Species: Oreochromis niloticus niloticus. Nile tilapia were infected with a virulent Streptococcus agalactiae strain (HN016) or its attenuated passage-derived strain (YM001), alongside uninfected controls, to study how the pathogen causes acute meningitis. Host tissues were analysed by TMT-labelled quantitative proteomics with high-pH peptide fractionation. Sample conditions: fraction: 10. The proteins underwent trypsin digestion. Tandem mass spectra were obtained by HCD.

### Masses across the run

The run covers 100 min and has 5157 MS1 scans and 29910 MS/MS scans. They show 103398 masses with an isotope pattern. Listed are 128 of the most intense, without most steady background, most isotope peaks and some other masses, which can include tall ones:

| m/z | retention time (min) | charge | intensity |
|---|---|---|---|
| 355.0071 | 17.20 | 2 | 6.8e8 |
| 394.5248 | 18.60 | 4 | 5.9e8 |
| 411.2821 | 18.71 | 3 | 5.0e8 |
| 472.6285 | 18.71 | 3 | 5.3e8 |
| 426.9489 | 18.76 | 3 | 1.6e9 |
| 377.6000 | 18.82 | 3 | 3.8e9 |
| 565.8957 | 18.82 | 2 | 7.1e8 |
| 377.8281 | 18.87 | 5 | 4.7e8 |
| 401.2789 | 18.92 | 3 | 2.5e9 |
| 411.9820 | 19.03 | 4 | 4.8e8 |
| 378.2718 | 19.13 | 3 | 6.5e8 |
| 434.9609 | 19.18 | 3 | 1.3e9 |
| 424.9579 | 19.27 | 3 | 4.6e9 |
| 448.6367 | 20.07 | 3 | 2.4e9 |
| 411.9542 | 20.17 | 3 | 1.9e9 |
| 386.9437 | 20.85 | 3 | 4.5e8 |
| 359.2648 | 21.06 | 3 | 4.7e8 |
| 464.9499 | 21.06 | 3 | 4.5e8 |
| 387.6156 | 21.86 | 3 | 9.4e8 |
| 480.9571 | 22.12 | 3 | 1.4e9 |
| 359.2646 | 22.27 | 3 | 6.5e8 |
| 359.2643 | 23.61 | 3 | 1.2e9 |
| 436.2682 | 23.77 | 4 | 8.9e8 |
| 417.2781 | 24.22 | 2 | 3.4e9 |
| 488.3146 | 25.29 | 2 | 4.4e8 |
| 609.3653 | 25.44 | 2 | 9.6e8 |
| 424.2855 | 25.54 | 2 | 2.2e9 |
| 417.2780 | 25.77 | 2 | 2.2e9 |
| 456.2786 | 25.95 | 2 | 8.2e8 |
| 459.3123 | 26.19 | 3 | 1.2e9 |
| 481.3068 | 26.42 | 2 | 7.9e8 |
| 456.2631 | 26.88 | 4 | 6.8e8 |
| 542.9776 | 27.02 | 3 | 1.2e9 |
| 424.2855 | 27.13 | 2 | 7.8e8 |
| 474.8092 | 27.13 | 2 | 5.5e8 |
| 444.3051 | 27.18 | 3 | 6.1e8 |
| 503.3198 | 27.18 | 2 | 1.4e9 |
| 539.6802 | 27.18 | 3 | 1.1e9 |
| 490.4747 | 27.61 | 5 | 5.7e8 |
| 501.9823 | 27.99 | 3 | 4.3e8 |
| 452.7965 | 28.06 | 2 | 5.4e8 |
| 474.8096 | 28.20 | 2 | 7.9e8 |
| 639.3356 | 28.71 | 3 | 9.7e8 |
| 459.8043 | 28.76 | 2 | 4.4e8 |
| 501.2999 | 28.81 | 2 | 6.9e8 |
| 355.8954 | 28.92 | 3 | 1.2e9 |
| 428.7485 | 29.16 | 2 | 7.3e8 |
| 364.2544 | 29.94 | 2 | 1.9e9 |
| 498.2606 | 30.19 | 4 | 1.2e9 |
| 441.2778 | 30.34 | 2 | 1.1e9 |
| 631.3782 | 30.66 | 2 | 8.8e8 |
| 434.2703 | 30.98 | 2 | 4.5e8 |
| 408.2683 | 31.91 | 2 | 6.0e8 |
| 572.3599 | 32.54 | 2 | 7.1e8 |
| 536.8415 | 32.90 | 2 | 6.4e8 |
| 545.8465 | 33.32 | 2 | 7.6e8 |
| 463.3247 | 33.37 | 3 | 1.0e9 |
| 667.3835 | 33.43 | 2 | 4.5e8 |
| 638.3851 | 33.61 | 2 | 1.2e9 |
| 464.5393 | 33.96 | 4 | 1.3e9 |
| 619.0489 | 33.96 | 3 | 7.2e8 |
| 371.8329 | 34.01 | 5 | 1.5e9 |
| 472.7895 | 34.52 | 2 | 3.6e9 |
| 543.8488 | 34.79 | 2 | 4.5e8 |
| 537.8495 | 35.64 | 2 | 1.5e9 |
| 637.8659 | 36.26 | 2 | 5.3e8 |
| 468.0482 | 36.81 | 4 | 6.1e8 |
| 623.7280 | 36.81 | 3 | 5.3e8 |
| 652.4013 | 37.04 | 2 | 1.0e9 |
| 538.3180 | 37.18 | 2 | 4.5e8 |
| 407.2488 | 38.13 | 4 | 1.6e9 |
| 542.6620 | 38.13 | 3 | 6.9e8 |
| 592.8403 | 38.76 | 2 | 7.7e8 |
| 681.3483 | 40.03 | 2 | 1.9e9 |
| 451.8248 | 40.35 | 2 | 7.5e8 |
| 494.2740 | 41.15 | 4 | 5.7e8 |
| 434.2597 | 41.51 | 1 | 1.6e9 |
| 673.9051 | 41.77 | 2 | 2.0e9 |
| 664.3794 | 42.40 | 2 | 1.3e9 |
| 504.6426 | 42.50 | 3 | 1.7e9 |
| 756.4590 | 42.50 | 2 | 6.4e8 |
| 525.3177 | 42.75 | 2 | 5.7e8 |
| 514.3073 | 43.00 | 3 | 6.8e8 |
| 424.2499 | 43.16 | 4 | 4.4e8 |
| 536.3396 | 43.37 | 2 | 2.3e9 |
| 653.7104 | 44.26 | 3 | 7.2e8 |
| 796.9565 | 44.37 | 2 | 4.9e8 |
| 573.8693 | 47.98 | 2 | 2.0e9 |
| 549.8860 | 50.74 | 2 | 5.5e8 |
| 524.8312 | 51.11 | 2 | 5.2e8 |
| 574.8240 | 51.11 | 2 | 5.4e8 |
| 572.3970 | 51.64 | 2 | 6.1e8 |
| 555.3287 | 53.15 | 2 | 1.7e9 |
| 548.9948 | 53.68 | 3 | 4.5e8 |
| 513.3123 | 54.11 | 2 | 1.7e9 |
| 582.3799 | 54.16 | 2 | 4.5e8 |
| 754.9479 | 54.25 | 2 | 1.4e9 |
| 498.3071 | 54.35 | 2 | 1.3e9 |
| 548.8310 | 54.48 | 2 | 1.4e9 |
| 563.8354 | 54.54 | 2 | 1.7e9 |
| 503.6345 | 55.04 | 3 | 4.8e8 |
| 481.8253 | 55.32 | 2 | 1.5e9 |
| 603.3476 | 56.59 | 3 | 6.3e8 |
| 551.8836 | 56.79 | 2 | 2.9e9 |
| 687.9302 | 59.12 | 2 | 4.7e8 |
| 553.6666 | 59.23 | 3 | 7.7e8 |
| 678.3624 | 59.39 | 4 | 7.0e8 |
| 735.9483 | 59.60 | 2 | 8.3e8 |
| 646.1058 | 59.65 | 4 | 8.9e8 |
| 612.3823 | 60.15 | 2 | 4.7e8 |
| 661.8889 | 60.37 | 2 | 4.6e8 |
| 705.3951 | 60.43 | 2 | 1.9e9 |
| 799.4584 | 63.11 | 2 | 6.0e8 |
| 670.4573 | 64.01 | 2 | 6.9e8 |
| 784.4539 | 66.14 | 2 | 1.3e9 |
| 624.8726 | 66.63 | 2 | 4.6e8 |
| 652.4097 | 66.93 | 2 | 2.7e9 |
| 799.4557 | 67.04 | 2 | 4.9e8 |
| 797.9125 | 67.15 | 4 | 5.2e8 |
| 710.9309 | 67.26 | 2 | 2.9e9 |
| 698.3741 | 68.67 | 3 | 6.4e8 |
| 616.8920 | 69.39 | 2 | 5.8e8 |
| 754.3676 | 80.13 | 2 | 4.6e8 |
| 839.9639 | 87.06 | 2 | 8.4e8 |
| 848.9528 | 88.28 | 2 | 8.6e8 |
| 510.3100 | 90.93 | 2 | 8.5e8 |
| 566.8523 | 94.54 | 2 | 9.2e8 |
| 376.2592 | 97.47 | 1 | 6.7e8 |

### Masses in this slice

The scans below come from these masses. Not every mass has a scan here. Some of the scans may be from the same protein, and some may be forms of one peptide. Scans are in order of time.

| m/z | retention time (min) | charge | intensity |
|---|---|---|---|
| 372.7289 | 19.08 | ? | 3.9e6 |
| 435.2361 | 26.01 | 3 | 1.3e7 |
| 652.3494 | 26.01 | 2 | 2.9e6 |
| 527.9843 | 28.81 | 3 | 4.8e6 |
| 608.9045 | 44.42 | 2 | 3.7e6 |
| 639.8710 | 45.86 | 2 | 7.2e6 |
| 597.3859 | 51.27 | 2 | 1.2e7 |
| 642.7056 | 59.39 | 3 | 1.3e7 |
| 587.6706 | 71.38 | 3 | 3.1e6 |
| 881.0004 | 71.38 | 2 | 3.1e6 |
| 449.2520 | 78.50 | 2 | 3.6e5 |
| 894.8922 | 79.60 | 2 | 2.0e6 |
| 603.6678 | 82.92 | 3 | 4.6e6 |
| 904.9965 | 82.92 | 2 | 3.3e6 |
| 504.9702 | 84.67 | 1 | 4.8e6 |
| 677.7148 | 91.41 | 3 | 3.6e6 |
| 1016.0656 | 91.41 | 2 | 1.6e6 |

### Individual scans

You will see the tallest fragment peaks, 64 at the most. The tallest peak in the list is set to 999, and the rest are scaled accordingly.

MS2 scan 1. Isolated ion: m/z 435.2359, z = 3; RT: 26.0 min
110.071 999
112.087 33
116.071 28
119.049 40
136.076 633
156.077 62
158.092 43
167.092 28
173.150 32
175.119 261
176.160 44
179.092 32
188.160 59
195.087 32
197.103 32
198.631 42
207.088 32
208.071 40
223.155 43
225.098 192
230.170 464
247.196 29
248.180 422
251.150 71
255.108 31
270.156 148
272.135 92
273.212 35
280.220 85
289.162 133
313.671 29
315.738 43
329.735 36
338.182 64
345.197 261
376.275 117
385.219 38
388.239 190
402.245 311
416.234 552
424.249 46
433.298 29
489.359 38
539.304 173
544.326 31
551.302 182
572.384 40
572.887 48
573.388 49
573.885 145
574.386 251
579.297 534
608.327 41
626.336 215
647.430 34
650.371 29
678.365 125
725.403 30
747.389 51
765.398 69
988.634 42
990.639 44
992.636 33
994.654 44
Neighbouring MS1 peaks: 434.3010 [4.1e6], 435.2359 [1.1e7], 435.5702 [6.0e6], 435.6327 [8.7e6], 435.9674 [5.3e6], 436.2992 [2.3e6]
Proposed peptide: [+229.1629]-DAYVSHLNR [firm, 99%]
Interpreted peaks: 110.071: imm. H | 136.076: imm. Y | 416.234: b2 | 579.297: b3 | 230.170: whole tag | 402.245: y3 | 175.119: y1 | 345.197: b1 | 626.336: y5 | 225.098: internal SH | 388.239: a2 | 551.302: a3 | 539.304: y4 | 270.156: y4²⁺ | 289.162: y2 | 678.365: b4 | 272.135: y2-NH3 | 251.150: internal HL | 765.398: b5 | 338.182: internal SHL | 747.389: b5-H2O | 158.092: y1-NH3 | 223.155: internal HL-CO | 608.327: y5-H2O | 385.219: y3-NH3 | 112.087: imm. R-NH3 | 207.088: internal SH-H2O | 197.103: internal SH-CO | 725.403: y6 | 313.671: y5²⁺ | 650.371: a4

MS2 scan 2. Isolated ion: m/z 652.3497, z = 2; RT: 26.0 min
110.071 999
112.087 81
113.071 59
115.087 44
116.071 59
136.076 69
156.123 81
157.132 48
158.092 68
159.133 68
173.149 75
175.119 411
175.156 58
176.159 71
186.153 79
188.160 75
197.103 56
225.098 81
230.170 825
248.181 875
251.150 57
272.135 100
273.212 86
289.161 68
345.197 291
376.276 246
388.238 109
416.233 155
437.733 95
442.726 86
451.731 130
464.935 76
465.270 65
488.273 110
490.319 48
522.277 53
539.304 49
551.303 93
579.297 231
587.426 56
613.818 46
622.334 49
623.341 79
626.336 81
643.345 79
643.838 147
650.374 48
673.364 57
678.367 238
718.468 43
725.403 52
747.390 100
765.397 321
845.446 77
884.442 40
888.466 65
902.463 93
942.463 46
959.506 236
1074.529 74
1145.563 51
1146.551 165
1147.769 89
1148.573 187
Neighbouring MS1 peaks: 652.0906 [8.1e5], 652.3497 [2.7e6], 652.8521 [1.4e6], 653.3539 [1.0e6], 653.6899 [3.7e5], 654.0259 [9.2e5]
The same neutral mass as scan 1, in a different charge state and at about the same time. The peaks in common include scan 1's b3, b4, b5, y1, y2, y4, y5 and y6.
Proposed peptide: [+229.1629]-DAYVSHLNR [firm, 99%]
Interpreted peaks: 110.071: imm. H | 230.170: whole tag | 175.119: y1 | 765.397: b5 | 345.197: b1 | 678.367: b4 | 959.506: y8 | 579.297: b3 | 416.233: b2 | 643.838: prec-NH3²⁺ | 451.731: b6²⁺ | 388.238: a2 | 272.135: y2-NH3 | 747.390: b5-H2O | 551.303: a3 | 902.463: b6 | 442.726: b6-H2O²⁺ | 626.336: y5 | 225.098: internal SH | 112.087: imm. R-NH3 | 643.345: prec-H2O²⁺ | 136.076: imm. Y | 158.092: y1-NH3 | 289.161: y2 | 888.466: y7 | 251.150: internal HL | 197.103: internal SH-CO | 522.277: y4-NH3 | 725.403: y6 | 539.304: y4 | 650.374: a4 | 884.442: b6-H2O

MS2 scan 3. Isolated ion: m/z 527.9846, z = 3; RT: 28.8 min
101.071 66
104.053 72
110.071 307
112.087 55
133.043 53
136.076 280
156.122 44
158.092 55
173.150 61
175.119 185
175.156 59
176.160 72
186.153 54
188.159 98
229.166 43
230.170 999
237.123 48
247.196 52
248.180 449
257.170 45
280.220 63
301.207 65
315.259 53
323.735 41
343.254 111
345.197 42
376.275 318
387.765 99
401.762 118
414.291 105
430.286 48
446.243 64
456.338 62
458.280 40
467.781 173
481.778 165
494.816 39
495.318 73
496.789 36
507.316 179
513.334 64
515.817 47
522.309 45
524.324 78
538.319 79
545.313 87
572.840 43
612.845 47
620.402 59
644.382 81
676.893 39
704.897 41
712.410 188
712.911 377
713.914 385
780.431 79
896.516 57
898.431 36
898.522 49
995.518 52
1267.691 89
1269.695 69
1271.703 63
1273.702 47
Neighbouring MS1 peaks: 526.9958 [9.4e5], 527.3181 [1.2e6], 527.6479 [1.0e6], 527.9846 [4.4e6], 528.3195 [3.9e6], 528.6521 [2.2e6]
Proposed peptide: [+229.1629]-K[+229.1629]SQC[+57.0215]IMK[+229.1629] [firm, 99%]
Interpreted peaks: 230.170: whole tag | 376.275: y1 | 507.316: y2 | 481.778: b4²⁺ | 401.762: b3²⁺ | 538.319: b5²⁺ | 780.431: y4 | 104.053: imm. M | 101.071: imm. Q | 620.402: y3 | 133.043: imm. C(cam) | 995.518: y6 | 522.309: prec-NH3³⁺

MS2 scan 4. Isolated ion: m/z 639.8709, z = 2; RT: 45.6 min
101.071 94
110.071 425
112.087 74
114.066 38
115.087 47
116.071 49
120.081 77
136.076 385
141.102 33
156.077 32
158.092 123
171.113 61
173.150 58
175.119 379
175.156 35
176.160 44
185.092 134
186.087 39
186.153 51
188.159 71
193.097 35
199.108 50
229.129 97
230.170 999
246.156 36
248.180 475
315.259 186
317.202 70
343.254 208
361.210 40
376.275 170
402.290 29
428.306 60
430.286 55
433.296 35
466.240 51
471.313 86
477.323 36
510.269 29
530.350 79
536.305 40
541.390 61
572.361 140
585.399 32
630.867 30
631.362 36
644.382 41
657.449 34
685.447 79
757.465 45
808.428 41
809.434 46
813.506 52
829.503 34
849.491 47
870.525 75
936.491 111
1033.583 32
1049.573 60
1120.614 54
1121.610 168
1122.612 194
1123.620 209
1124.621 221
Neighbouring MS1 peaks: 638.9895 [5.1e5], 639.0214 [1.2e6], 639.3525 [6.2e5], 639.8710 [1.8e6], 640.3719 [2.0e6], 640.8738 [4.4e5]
Proposed peptide: [+229.1629]-IQTIQGYAR [firm, 99%]
Interpreted peaks: 230.170: whole tag | 136.076: imm. Y | 175.119: y1 | 343.254: b1 | 315.259: a1 | 572.361: b3 | 158.092: y1-NH3 | 936.491: y8 | 229.129: y2-NH3 | 101.071: imm. Q | 471.313: b2 | 685.447: b4 | 870.525: b6 | 112.087: imm. R-NH3 | 813.506: b5 | 466.240: y4 | 808.428: y7 | 246.156: y2 | 631.362: prec-NH3²⁺ | 657.449: a4 | 1033.583: b7 | 630.867: prec-H2O²⁺

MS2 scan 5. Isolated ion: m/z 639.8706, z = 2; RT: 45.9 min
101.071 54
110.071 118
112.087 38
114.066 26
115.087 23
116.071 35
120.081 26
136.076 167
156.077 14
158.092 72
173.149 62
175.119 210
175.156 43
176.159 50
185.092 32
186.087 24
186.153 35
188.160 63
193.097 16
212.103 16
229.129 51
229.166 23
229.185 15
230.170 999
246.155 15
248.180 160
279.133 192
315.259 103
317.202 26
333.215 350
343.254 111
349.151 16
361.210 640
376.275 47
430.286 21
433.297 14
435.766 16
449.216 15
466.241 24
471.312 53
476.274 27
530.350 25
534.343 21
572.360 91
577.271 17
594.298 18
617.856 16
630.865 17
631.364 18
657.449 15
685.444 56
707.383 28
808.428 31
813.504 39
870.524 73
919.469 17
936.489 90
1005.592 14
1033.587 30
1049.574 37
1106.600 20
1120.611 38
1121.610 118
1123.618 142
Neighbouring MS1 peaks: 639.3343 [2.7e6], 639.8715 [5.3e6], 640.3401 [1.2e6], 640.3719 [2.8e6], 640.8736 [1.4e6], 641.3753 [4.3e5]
Same precursor as scan 4 and at about the same time. Recurring here: scan 4's b5, b6, b7, y1, y2, y4, y7 and y8.
Proposed peptide: [+229.1629]-IQTIQGYAR [firm, 99%]
Interpreted peaks: 230.170: whole tag | 175.119: y1 | 136.076: imm. Y | 343.254: b1 | 315.259: a1 | 572.360: b3 | 936.489: y8 | 870.524: b6 | 158.092: y1-NH3 | 685.444: b4 | 101.071: imm. Q | 471.312: b2 | 229.129: y2-NH3 | 813.504: b5 | 112.087: imm. R-NH3 | 808.428: y7 | 1033.587: b7 | 707.383: y6 | 466.241: y4 | 594.298: y5 | 631.364: prec-NH3²⁺ | 919.469: y8-NH3 | 577.271: y5-NH3 | 630.865: prec-H2O²⁺ | 349.151: internal QGY | 657.449: a4 | 449.216: y4-NH3 | 246.155: y2 | 1005.592: a7

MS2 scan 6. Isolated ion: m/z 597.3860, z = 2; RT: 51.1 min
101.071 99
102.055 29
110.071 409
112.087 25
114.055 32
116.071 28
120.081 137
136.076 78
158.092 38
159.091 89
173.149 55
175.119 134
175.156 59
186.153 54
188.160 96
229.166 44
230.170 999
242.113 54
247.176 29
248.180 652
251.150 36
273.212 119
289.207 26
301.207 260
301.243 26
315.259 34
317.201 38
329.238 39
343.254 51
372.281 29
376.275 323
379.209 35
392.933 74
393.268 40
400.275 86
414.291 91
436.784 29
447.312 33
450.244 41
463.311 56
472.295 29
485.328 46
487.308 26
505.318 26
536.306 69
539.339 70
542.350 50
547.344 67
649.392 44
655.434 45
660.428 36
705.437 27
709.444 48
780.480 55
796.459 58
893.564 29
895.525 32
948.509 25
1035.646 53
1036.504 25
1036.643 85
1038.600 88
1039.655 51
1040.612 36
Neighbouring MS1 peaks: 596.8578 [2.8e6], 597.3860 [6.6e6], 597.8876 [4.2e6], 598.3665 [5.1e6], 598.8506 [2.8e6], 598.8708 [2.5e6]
Proposed peptide: [+229.1629]-ALAGIYK[+229.1629] [firm, 99%]
Interpreted peaks: 230.170: whole tag | 376.275: y1 | 301.207: b1 | 273.212: a1 | 414.291: b2 | 136.076: imm. Y | 539.339: y2 | 780.480: y5 | 542.350: b4 | 709.444: y4 | 485.328: b3 | 655.434: b5 | 893.564: y6

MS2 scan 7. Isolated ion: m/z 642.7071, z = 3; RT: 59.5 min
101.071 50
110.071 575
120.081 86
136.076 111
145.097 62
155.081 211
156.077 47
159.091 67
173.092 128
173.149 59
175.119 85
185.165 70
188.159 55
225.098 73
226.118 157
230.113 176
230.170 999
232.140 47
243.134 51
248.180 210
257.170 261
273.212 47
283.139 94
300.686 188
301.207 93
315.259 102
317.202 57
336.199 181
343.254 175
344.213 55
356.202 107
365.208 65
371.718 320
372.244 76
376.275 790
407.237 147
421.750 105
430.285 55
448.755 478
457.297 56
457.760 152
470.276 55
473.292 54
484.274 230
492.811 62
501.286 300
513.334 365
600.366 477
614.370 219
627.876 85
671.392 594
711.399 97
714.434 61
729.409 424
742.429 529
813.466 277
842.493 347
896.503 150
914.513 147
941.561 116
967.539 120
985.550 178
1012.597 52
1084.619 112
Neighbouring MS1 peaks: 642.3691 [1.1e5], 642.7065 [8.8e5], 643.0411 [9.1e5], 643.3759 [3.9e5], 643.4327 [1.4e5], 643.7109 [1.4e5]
Proposed peptide: [+229.1629]-AAELGAATAVIESHK[+229.1629] [firm, 99%]
Interpreted peaks: 230.170: whole tag | 376.275: y1 | 671.392: b5 | 110.071: imm. H | 742.429: b6 | 600.366: y3 | 729.409: y4 | 513.334: y2 | 842.493: y5 | 501.286: b3 | 813.466: b7 | 257.170: y2²⁺ | 614.370: b4 | 155.081: internal AT-H2O | 300.686: y3²⁺ | 985.550: b9 | 896.503: b8-H2O | 914.513: b8 | 173.092: internal AT | 967.539: b9-H2O | 941.561: y6 | 1084.619: b10 | 356.202: y4-H2O²⁺ | 421.750: y5²⁺ | 711.399: y4-H2O | 301.207: b1 | 372.244: b2 | 225.098: internal SH | 365.208: y4²⁺ | 145.097: internal AT-CO | 714.434: a6 | 473.292: a3 | 1012.597: y7 | 243.134: internal EL | 273.212: a1

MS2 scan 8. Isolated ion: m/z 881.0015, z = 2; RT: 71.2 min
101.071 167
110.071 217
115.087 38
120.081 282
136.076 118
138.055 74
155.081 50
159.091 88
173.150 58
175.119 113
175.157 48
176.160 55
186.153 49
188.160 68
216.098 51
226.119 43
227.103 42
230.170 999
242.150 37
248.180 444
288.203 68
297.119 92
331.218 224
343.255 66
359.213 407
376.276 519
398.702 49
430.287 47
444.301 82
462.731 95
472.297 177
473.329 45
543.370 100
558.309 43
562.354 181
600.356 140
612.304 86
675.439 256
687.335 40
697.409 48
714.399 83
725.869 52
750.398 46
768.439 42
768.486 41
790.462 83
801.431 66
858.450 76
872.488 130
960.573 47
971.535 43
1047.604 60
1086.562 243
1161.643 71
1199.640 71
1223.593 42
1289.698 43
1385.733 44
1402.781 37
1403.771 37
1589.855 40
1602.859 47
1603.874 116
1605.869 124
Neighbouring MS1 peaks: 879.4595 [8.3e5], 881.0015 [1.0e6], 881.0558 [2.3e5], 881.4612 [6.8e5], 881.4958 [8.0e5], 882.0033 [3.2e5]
Proposed peptide: [+229.1629]-ELQNSGIDLWK[+229.1629] [firm, 99%]
Interpreted peaks: 230.170: whole tag | 376.276: y1 | 359.213: b1 | 675.439: y3 | 1086.562: b8 | 331.218: a1 | 562.354: y2 | 472.297: b2 | 101.071: imm. Q | 600.356: b3 | 872.488: prec-NH3²⁺ | 159.091: imm. W | 714.399: b4 | 790.462: y4 | 444.301: a2 | 858.450: b6 | 1161.643: y8 | 1199.640: b9 | 801.431: b5 | 1047.604: y7 | 960.573: y6 | 1385.733: b10 | 1289.698: y9 | 971.535: b7 | 242.150: internal LQ | 1402.781: y10

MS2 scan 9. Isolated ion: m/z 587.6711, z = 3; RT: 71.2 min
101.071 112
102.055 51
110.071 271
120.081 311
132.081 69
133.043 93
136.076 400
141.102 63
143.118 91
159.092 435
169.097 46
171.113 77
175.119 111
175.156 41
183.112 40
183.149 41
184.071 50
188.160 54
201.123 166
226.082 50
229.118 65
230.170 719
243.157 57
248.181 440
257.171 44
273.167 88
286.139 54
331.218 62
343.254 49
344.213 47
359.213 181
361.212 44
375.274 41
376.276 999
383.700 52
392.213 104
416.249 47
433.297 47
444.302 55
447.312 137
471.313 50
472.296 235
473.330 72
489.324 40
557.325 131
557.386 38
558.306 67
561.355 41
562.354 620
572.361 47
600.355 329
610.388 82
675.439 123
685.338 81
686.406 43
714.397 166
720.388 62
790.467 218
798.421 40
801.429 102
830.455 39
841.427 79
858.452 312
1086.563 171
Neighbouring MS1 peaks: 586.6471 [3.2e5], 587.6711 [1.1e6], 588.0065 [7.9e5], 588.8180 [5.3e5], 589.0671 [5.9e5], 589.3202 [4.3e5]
The same neutral mass as scan 8, at another charge and at about the same time. The peaks in common include that scan's b4, b5, b6, b8, y1, y2, y3 and y4.
Proposed peptide: [+229.1629]-ELQNSGIDLWK[+229.1629] [firm, 99%]
Interpreted peaks: 376.276: y1 | 230.170: whole tag | 562.354: y2 | 159.092: imm. W | 600.355: b3 | 858.452: b6 | 472.296: b2 | 790.467: y4 | 359.213: b1 | 1086.563: b8 | 714.397: b4 | 201.123: internal ID-CO | 675.439: y3 | 101.071: imm. Q | 801.429: b5 | 143.118: internal GI-CO | 273.167: y2-NH3²⁺ | 841.427: b6-NH3 | 171.113: internal GI | 229.118: internal ID | 331.218: a1 | 444.302: a2 | 286.139: internal GID | 102.055: imm. E | 572.361: a3 | 686.406: a4 | 830.455: a6

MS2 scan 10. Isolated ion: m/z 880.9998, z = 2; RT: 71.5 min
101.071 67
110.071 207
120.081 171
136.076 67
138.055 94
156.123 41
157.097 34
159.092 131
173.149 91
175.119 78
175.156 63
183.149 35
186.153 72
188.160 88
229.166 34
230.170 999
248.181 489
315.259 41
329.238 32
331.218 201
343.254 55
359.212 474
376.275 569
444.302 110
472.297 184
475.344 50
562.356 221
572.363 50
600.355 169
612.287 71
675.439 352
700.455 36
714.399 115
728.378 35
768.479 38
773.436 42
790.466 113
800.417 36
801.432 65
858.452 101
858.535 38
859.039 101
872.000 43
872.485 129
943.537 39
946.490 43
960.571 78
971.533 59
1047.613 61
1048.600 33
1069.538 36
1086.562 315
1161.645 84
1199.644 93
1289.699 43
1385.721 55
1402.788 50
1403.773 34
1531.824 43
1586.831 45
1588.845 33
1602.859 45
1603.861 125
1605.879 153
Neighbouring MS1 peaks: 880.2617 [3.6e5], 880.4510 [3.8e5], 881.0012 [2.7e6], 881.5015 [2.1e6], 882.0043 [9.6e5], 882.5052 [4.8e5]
The same precursor as scan 8 and at about the same time. Recurring here: scan 8's y1, y2, y3, y4, y6, y8, y9 and y10.
Proposed peptide: [+229.1629]-ELQNSGIDLWK[+229.1629] [firm, 99%]
Interpreted peaks: 230.170: whole tag | 376.275: y1 | 359.212: b1 | 675.439: y3 | 1086.562: b8 | 562.356: y2 | 331.218: a1 | 472.297: b2 | 600.355: b3 | 159.092: imm. W | 872.485: prec-NH3²⁺ | 714.399: b4 | 790.466: y4 | 444.302: a2 | 858.452: b6 | 1199.644: b9 | 1161.645: y8 | 960.571: y6 | 101.071: imm. Q | 801.432: b5 | 971.533: b7 | 1385.721: b10 | 572.363: a3 | 1402.788: y10 | 872.000: prec-H2O²⁺ | 1289.699: y9 | 773.436: y4-NH3 | 943.537: y6-NH3 | 1069.538: b8-NH3

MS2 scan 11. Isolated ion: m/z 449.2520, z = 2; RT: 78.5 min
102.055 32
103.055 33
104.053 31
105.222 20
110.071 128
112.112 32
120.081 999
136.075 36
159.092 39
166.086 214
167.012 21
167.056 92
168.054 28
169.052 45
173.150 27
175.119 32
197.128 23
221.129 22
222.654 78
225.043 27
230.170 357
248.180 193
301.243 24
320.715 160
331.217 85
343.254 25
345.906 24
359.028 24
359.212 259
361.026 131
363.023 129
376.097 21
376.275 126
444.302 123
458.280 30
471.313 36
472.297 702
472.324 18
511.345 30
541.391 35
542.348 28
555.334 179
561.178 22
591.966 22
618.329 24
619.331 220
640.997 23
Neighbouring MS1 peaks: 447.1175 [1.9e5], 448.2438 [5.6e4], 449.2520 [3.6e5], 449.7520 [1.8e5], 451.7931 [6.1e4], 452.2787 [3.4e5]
Proposed peptide: no confident match

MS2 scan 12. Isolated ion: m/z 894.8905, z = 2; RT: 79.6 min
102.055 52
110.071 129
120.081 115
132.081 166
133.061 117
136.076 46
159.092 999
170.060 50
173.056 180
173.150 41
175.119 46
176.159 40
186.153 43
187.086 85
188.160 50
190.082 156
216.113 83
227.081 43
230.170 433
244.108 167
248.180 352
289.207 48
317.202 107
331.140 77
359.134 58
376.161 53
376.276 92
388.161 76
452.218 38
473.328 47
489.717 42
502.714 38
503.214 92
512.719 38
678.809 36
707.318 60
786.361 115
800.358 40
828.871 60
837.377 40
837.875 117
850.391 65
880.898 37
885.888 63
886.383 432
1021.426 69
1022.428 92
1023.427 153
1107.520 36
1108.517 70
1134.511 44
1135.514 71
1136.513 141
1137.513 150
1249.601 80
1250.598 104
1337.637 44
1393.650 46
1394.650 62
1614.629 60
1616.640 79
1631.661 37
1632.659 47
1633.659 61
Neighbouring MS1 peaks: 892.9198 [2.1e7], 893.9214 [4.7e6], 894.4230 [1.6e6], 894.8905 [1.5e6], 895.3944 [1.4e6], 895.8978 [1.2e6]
Proposed peptide: no peptide assigned

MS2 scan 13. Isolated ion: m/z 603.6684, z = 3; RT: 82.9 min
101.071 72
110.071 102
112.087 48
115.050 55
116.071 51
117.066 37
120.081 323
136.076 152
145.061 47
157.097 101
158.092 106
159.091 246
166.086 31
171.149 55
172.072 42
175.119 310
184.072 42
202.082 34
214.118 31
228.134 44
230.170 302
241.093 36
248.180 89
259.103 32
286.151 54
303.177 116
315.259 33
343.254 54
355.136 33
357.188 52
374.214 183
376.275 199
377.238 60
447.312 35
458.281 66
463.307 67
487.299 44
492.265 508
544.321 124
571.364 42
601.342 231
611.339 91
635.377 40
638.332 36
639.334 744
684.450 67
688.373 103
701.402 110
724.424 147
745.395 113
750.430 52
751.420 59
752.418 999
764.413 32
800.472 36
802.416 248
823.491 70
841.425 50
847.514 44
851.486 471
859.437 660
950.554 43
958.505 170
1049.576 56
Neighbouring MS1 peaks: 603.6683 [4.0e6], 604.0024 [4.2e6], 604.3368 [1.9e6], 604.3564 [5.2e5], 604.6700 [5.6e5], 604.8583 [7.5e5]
Proposed peptide: [+229.1629]-FDFLVVGGGSGGLAGAR [firm, 99%]
Interpreted peaks: 752.418: b4 | 639.334: b3 | 859.437: y11 | 492.265: b2 | 851.486: b5 | 120.081: imm. F | 175.119: y1 | 230.170: whole tag | 802.416: y10 | 601.342: y7 | 374.214: y4 | 958.505: y12 | 724.424: a4 | 544.321: y6 | 303.177: y3 | 745.395: y9 | 158.092: y1-NH3 | 688.373: y8 | 157.097: internal VG | 611.339: a3 | 823.491: a5 | 377.238: b1 | 115.050: internal GG | 286.151: y3-NH3 | 357.188: y4-NH3 | 841.425: y11-H2O | 112.087: imm. R-NH3 | 145.061: internal GS | 487.299: y5 | 228.134: internal GGL | 950.554: b6 | 172.072: internal GGG | 184.072: internal GGS-H2O | 117.066: internal GS-CO | 202.082: internal GGS | 259.103: internal GGGS | 214.118: internal VGG

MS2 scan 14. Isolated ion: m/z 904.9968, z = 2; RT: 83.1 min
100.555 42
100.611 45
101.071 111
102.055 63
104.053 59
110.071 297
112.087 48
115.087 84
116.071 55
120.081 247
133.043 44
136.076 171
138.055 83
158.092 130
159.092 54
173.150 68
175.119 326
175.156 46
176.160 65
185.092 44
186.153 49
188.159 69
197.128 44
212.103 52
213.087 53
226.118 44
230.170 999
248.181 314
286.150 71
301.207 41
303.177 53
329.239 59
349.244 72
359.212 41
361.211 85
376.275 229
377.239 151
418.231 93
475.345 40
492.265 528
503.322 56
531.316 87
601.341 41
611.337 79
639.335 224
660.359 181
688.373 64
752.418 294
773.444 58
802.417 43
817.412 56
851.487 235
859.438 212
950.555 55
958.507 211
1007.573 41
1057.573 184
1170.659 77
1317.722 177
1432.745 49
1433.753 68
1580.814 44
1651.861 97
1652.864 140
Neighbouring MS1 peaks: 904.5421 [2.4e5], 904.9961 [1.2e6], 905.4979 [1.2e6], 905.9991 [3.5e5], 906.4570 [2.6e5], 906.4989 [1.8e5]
The same neutral mass as scan 13, at another charge and at about the same time. Shared peaks include that scan's b6, y1, y3, y7, y8, y10, y11 and y12.
Proposed peptide: [+229.1629]-FDFLVVGGGSGGLAGAR [firm, 99%]
Interpreted peaks: 230.170: whole tag | 492.265: b2 | 175.119: y1 | 752.418: b4 | 120.081: imm. F | 851.487: b5 | 639.335: b3 | 859.438: y11 | 958.507: y12 | 1057.573: y13 | 1317.722: y15 | 377.239: b1 | 158.092: y1-NH3 | 611.337: a3 | 1170.659: y14 | 349.244: a1 | 286.150: y3-NH3 | 1433.753: y16+i | 688.373: y8 | 950.555: b6 | 303.177: y3 | 1432.745: y16 | 112.087: imm. R-NH3 | 802.417: y10 | 1007.573: b7 | 601.341: y7

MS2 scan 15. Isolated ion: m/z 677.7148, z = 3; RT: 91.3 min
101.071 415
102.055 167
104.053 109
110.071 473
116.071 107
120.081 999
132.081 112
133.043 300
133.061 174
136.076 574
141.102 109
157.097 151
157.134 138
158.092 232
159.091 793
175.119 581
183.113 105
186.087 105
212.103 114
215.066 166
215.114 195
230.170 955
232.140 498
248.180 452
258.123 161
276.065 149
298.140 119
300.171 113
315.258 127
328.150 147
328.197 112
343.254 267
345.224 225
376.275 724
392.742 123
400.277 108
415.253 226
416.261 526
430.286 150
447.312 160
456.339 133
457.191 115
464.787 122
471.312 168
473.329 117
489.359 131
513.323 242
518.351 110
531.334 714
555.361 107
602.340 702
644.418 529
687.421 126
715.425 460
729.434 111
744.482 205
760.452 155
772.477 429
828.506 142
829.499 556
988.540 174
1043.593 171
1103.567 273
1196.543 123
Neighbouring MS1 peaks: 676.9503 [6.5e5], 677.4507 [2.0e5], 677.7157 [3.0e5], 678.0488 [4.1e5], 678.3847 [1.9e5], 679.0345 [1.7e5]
Proposed peptide: [+229.1629]-ISTIQGVDC[+57.0215]LLWAIGR [firm, 99%]
Interpreted peaks: 230.170: whole tag | 159.091: imm. W | 531.334: b3 | 602.340: y5 | 175.119: y1 | 829.499: b6 | 644.418: b4 | 416.261: y4 | 232.140: y2 | 715.425: y6 | 772.477: b5 | 101.071: imm. Q | 133.043: imm. C(cam) | 1103.567: y9 | 343.254: b1 | 513.323: b3-H2O | 158.092: y1-NH3 | 345.224: y3 | 744.482: a5 | 215.114: y2-NH3 | 988.540: y8 | 1043.593: b8 | 258.123: internal WA | 157.097: internal GV | 430.286: b2 | 276.065: internal DC[+57.0215] | 828.506: y7 | 315.258: a1 | 300.171: internal LW | 328.197: y3-NH3 | 186.087: internal QG

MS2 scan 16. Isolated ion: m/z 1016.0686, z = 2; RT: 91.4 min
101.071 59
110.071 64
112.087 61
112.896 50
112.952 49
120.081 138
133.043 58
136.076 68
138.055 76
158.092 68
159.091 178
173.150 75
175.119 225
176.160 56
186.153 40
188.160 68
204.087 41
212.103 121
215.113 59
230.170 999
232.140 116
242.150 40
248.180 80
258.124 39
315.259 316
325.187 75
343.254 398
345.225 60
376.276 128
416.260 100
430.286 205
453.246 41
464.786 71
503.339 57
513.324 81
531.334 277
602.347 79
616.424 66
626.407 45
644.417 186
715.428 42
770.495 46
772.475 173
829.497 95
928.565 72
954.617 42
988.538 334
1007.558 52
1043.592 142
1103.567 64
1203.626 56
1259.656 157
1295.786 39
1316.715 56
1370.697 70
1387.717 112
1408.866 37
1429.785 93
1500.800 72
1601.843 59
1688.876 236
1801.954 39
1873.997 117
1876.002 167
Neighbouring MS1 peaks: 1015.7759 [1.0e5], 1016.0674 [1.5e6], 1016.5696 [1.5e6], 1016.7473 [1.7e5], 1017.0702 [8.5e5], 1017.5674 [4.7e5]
Same neutral mass as scan 15, at another charge and at about the same time. Recurring here: scan 15's b8, y1, y2, y3, y4, y6, y8 and y9.
Proposed peptide: [+229.1629]-ISTIQGVDC[+57.0215]LLWAIGR [firm, 99%]
Interpreted peaks: 230.170: whole tag | 343.254: b1 | 988.538: y8 | 315.259: a1 | 531.334: b3 | 1688.876: y15 | 175.119: y1 | 430.286: b2 | 644.417: b4 | 159.091: imm. W | 772.475: b5 | 1259.656: y11 | 1043.592: b8 | 232.140: y2 | 1387.717: y12 | 416.260: y4 | 829.497: b6 | 1429.785: b11 | 513.324: b3-H2O | 928.565: b7 | 1500.800: y13 | 1370.697: y12-NH3 | 158.092: y1-NH3 | 616.424: a4 | 1103.567: y9 | 112.087: imm. R-NH3 | 345.225: y3 | 1601.843: y14 | 215.113: y2-NH3 | 101.071: imm. Q | 133.043: imm. C(cam) | 503.339: a3 | 1203.626: b9 | 1316.715: b10 | 1007.558: prec-NH3²⁺ | 626.407: b4-H2O | 715.428: y6 | 242.150: internal IQ | 258.124: internal WA

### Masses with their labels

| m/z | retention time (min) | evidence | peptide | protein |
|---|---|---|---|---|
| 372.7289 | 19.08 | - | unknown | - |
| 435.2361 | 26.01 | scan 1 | [+229.1629]-DAYVSHLNR | GSR |
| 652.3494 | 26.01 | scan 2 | [+229.1629]-DAYVSHLNR | GSR |
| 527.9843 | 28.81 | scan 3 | [+229.1629]-K[+229.1629]SQC[+57.0215]IMK[+229.1629] | GSR |
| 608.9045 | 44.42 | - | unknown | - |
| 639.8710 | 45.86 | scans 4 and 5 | [+229.1629]-IQTIQGYAR | GSR |
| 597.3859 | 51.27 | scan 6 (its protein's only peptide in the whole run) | [+229.1629]-ALAGIYK[+229.1629] | PRRC1 (rests on one peptide) |
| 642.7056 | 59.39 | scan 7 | [+229.1629]-AAELGAATAVIESHK[+229.1629] | GSR |
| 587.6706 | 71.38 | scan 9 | [+229.1629]-ELQNSGIDLWK[+229.1629] | GSR |
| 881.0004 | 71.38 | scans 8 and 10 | [+229.1629]-ELQNSGIDLWK[+229.1629] | GSR |
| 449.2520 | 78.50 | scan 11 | unknown | - |
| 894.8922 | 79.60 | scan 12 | unknown | - |
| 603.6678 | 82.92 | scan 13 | [+229.1629]-FDFLVVGGGSGGLAGAR | GSR |
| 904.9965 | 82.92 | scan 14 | [+229.1629]-FDFLVVGGGSGGLAGAR | GSR |
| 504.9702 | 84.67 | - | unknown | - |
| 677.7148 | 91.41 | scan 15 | [+229.1629]-ISTIQGVDC[+57.0215]LLWAIGR | GSR |
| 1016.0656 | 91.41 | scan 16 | [+229.1629]-ISTIQGVDC[+57.0215]LLWAIGR | GSR |

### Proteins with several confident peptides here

- Scans 1, 2, 3, 4, 5, 7, 8, 9, 10, 13, 14, 15 and 16: 7 peptides of glutathione-disulfide reductase (GSR, A0A669EB03). These scans cover residues 46-62, 64-78, 130-138, 149-157, 263-273, 305-320 and 443-449 of its 507 residues.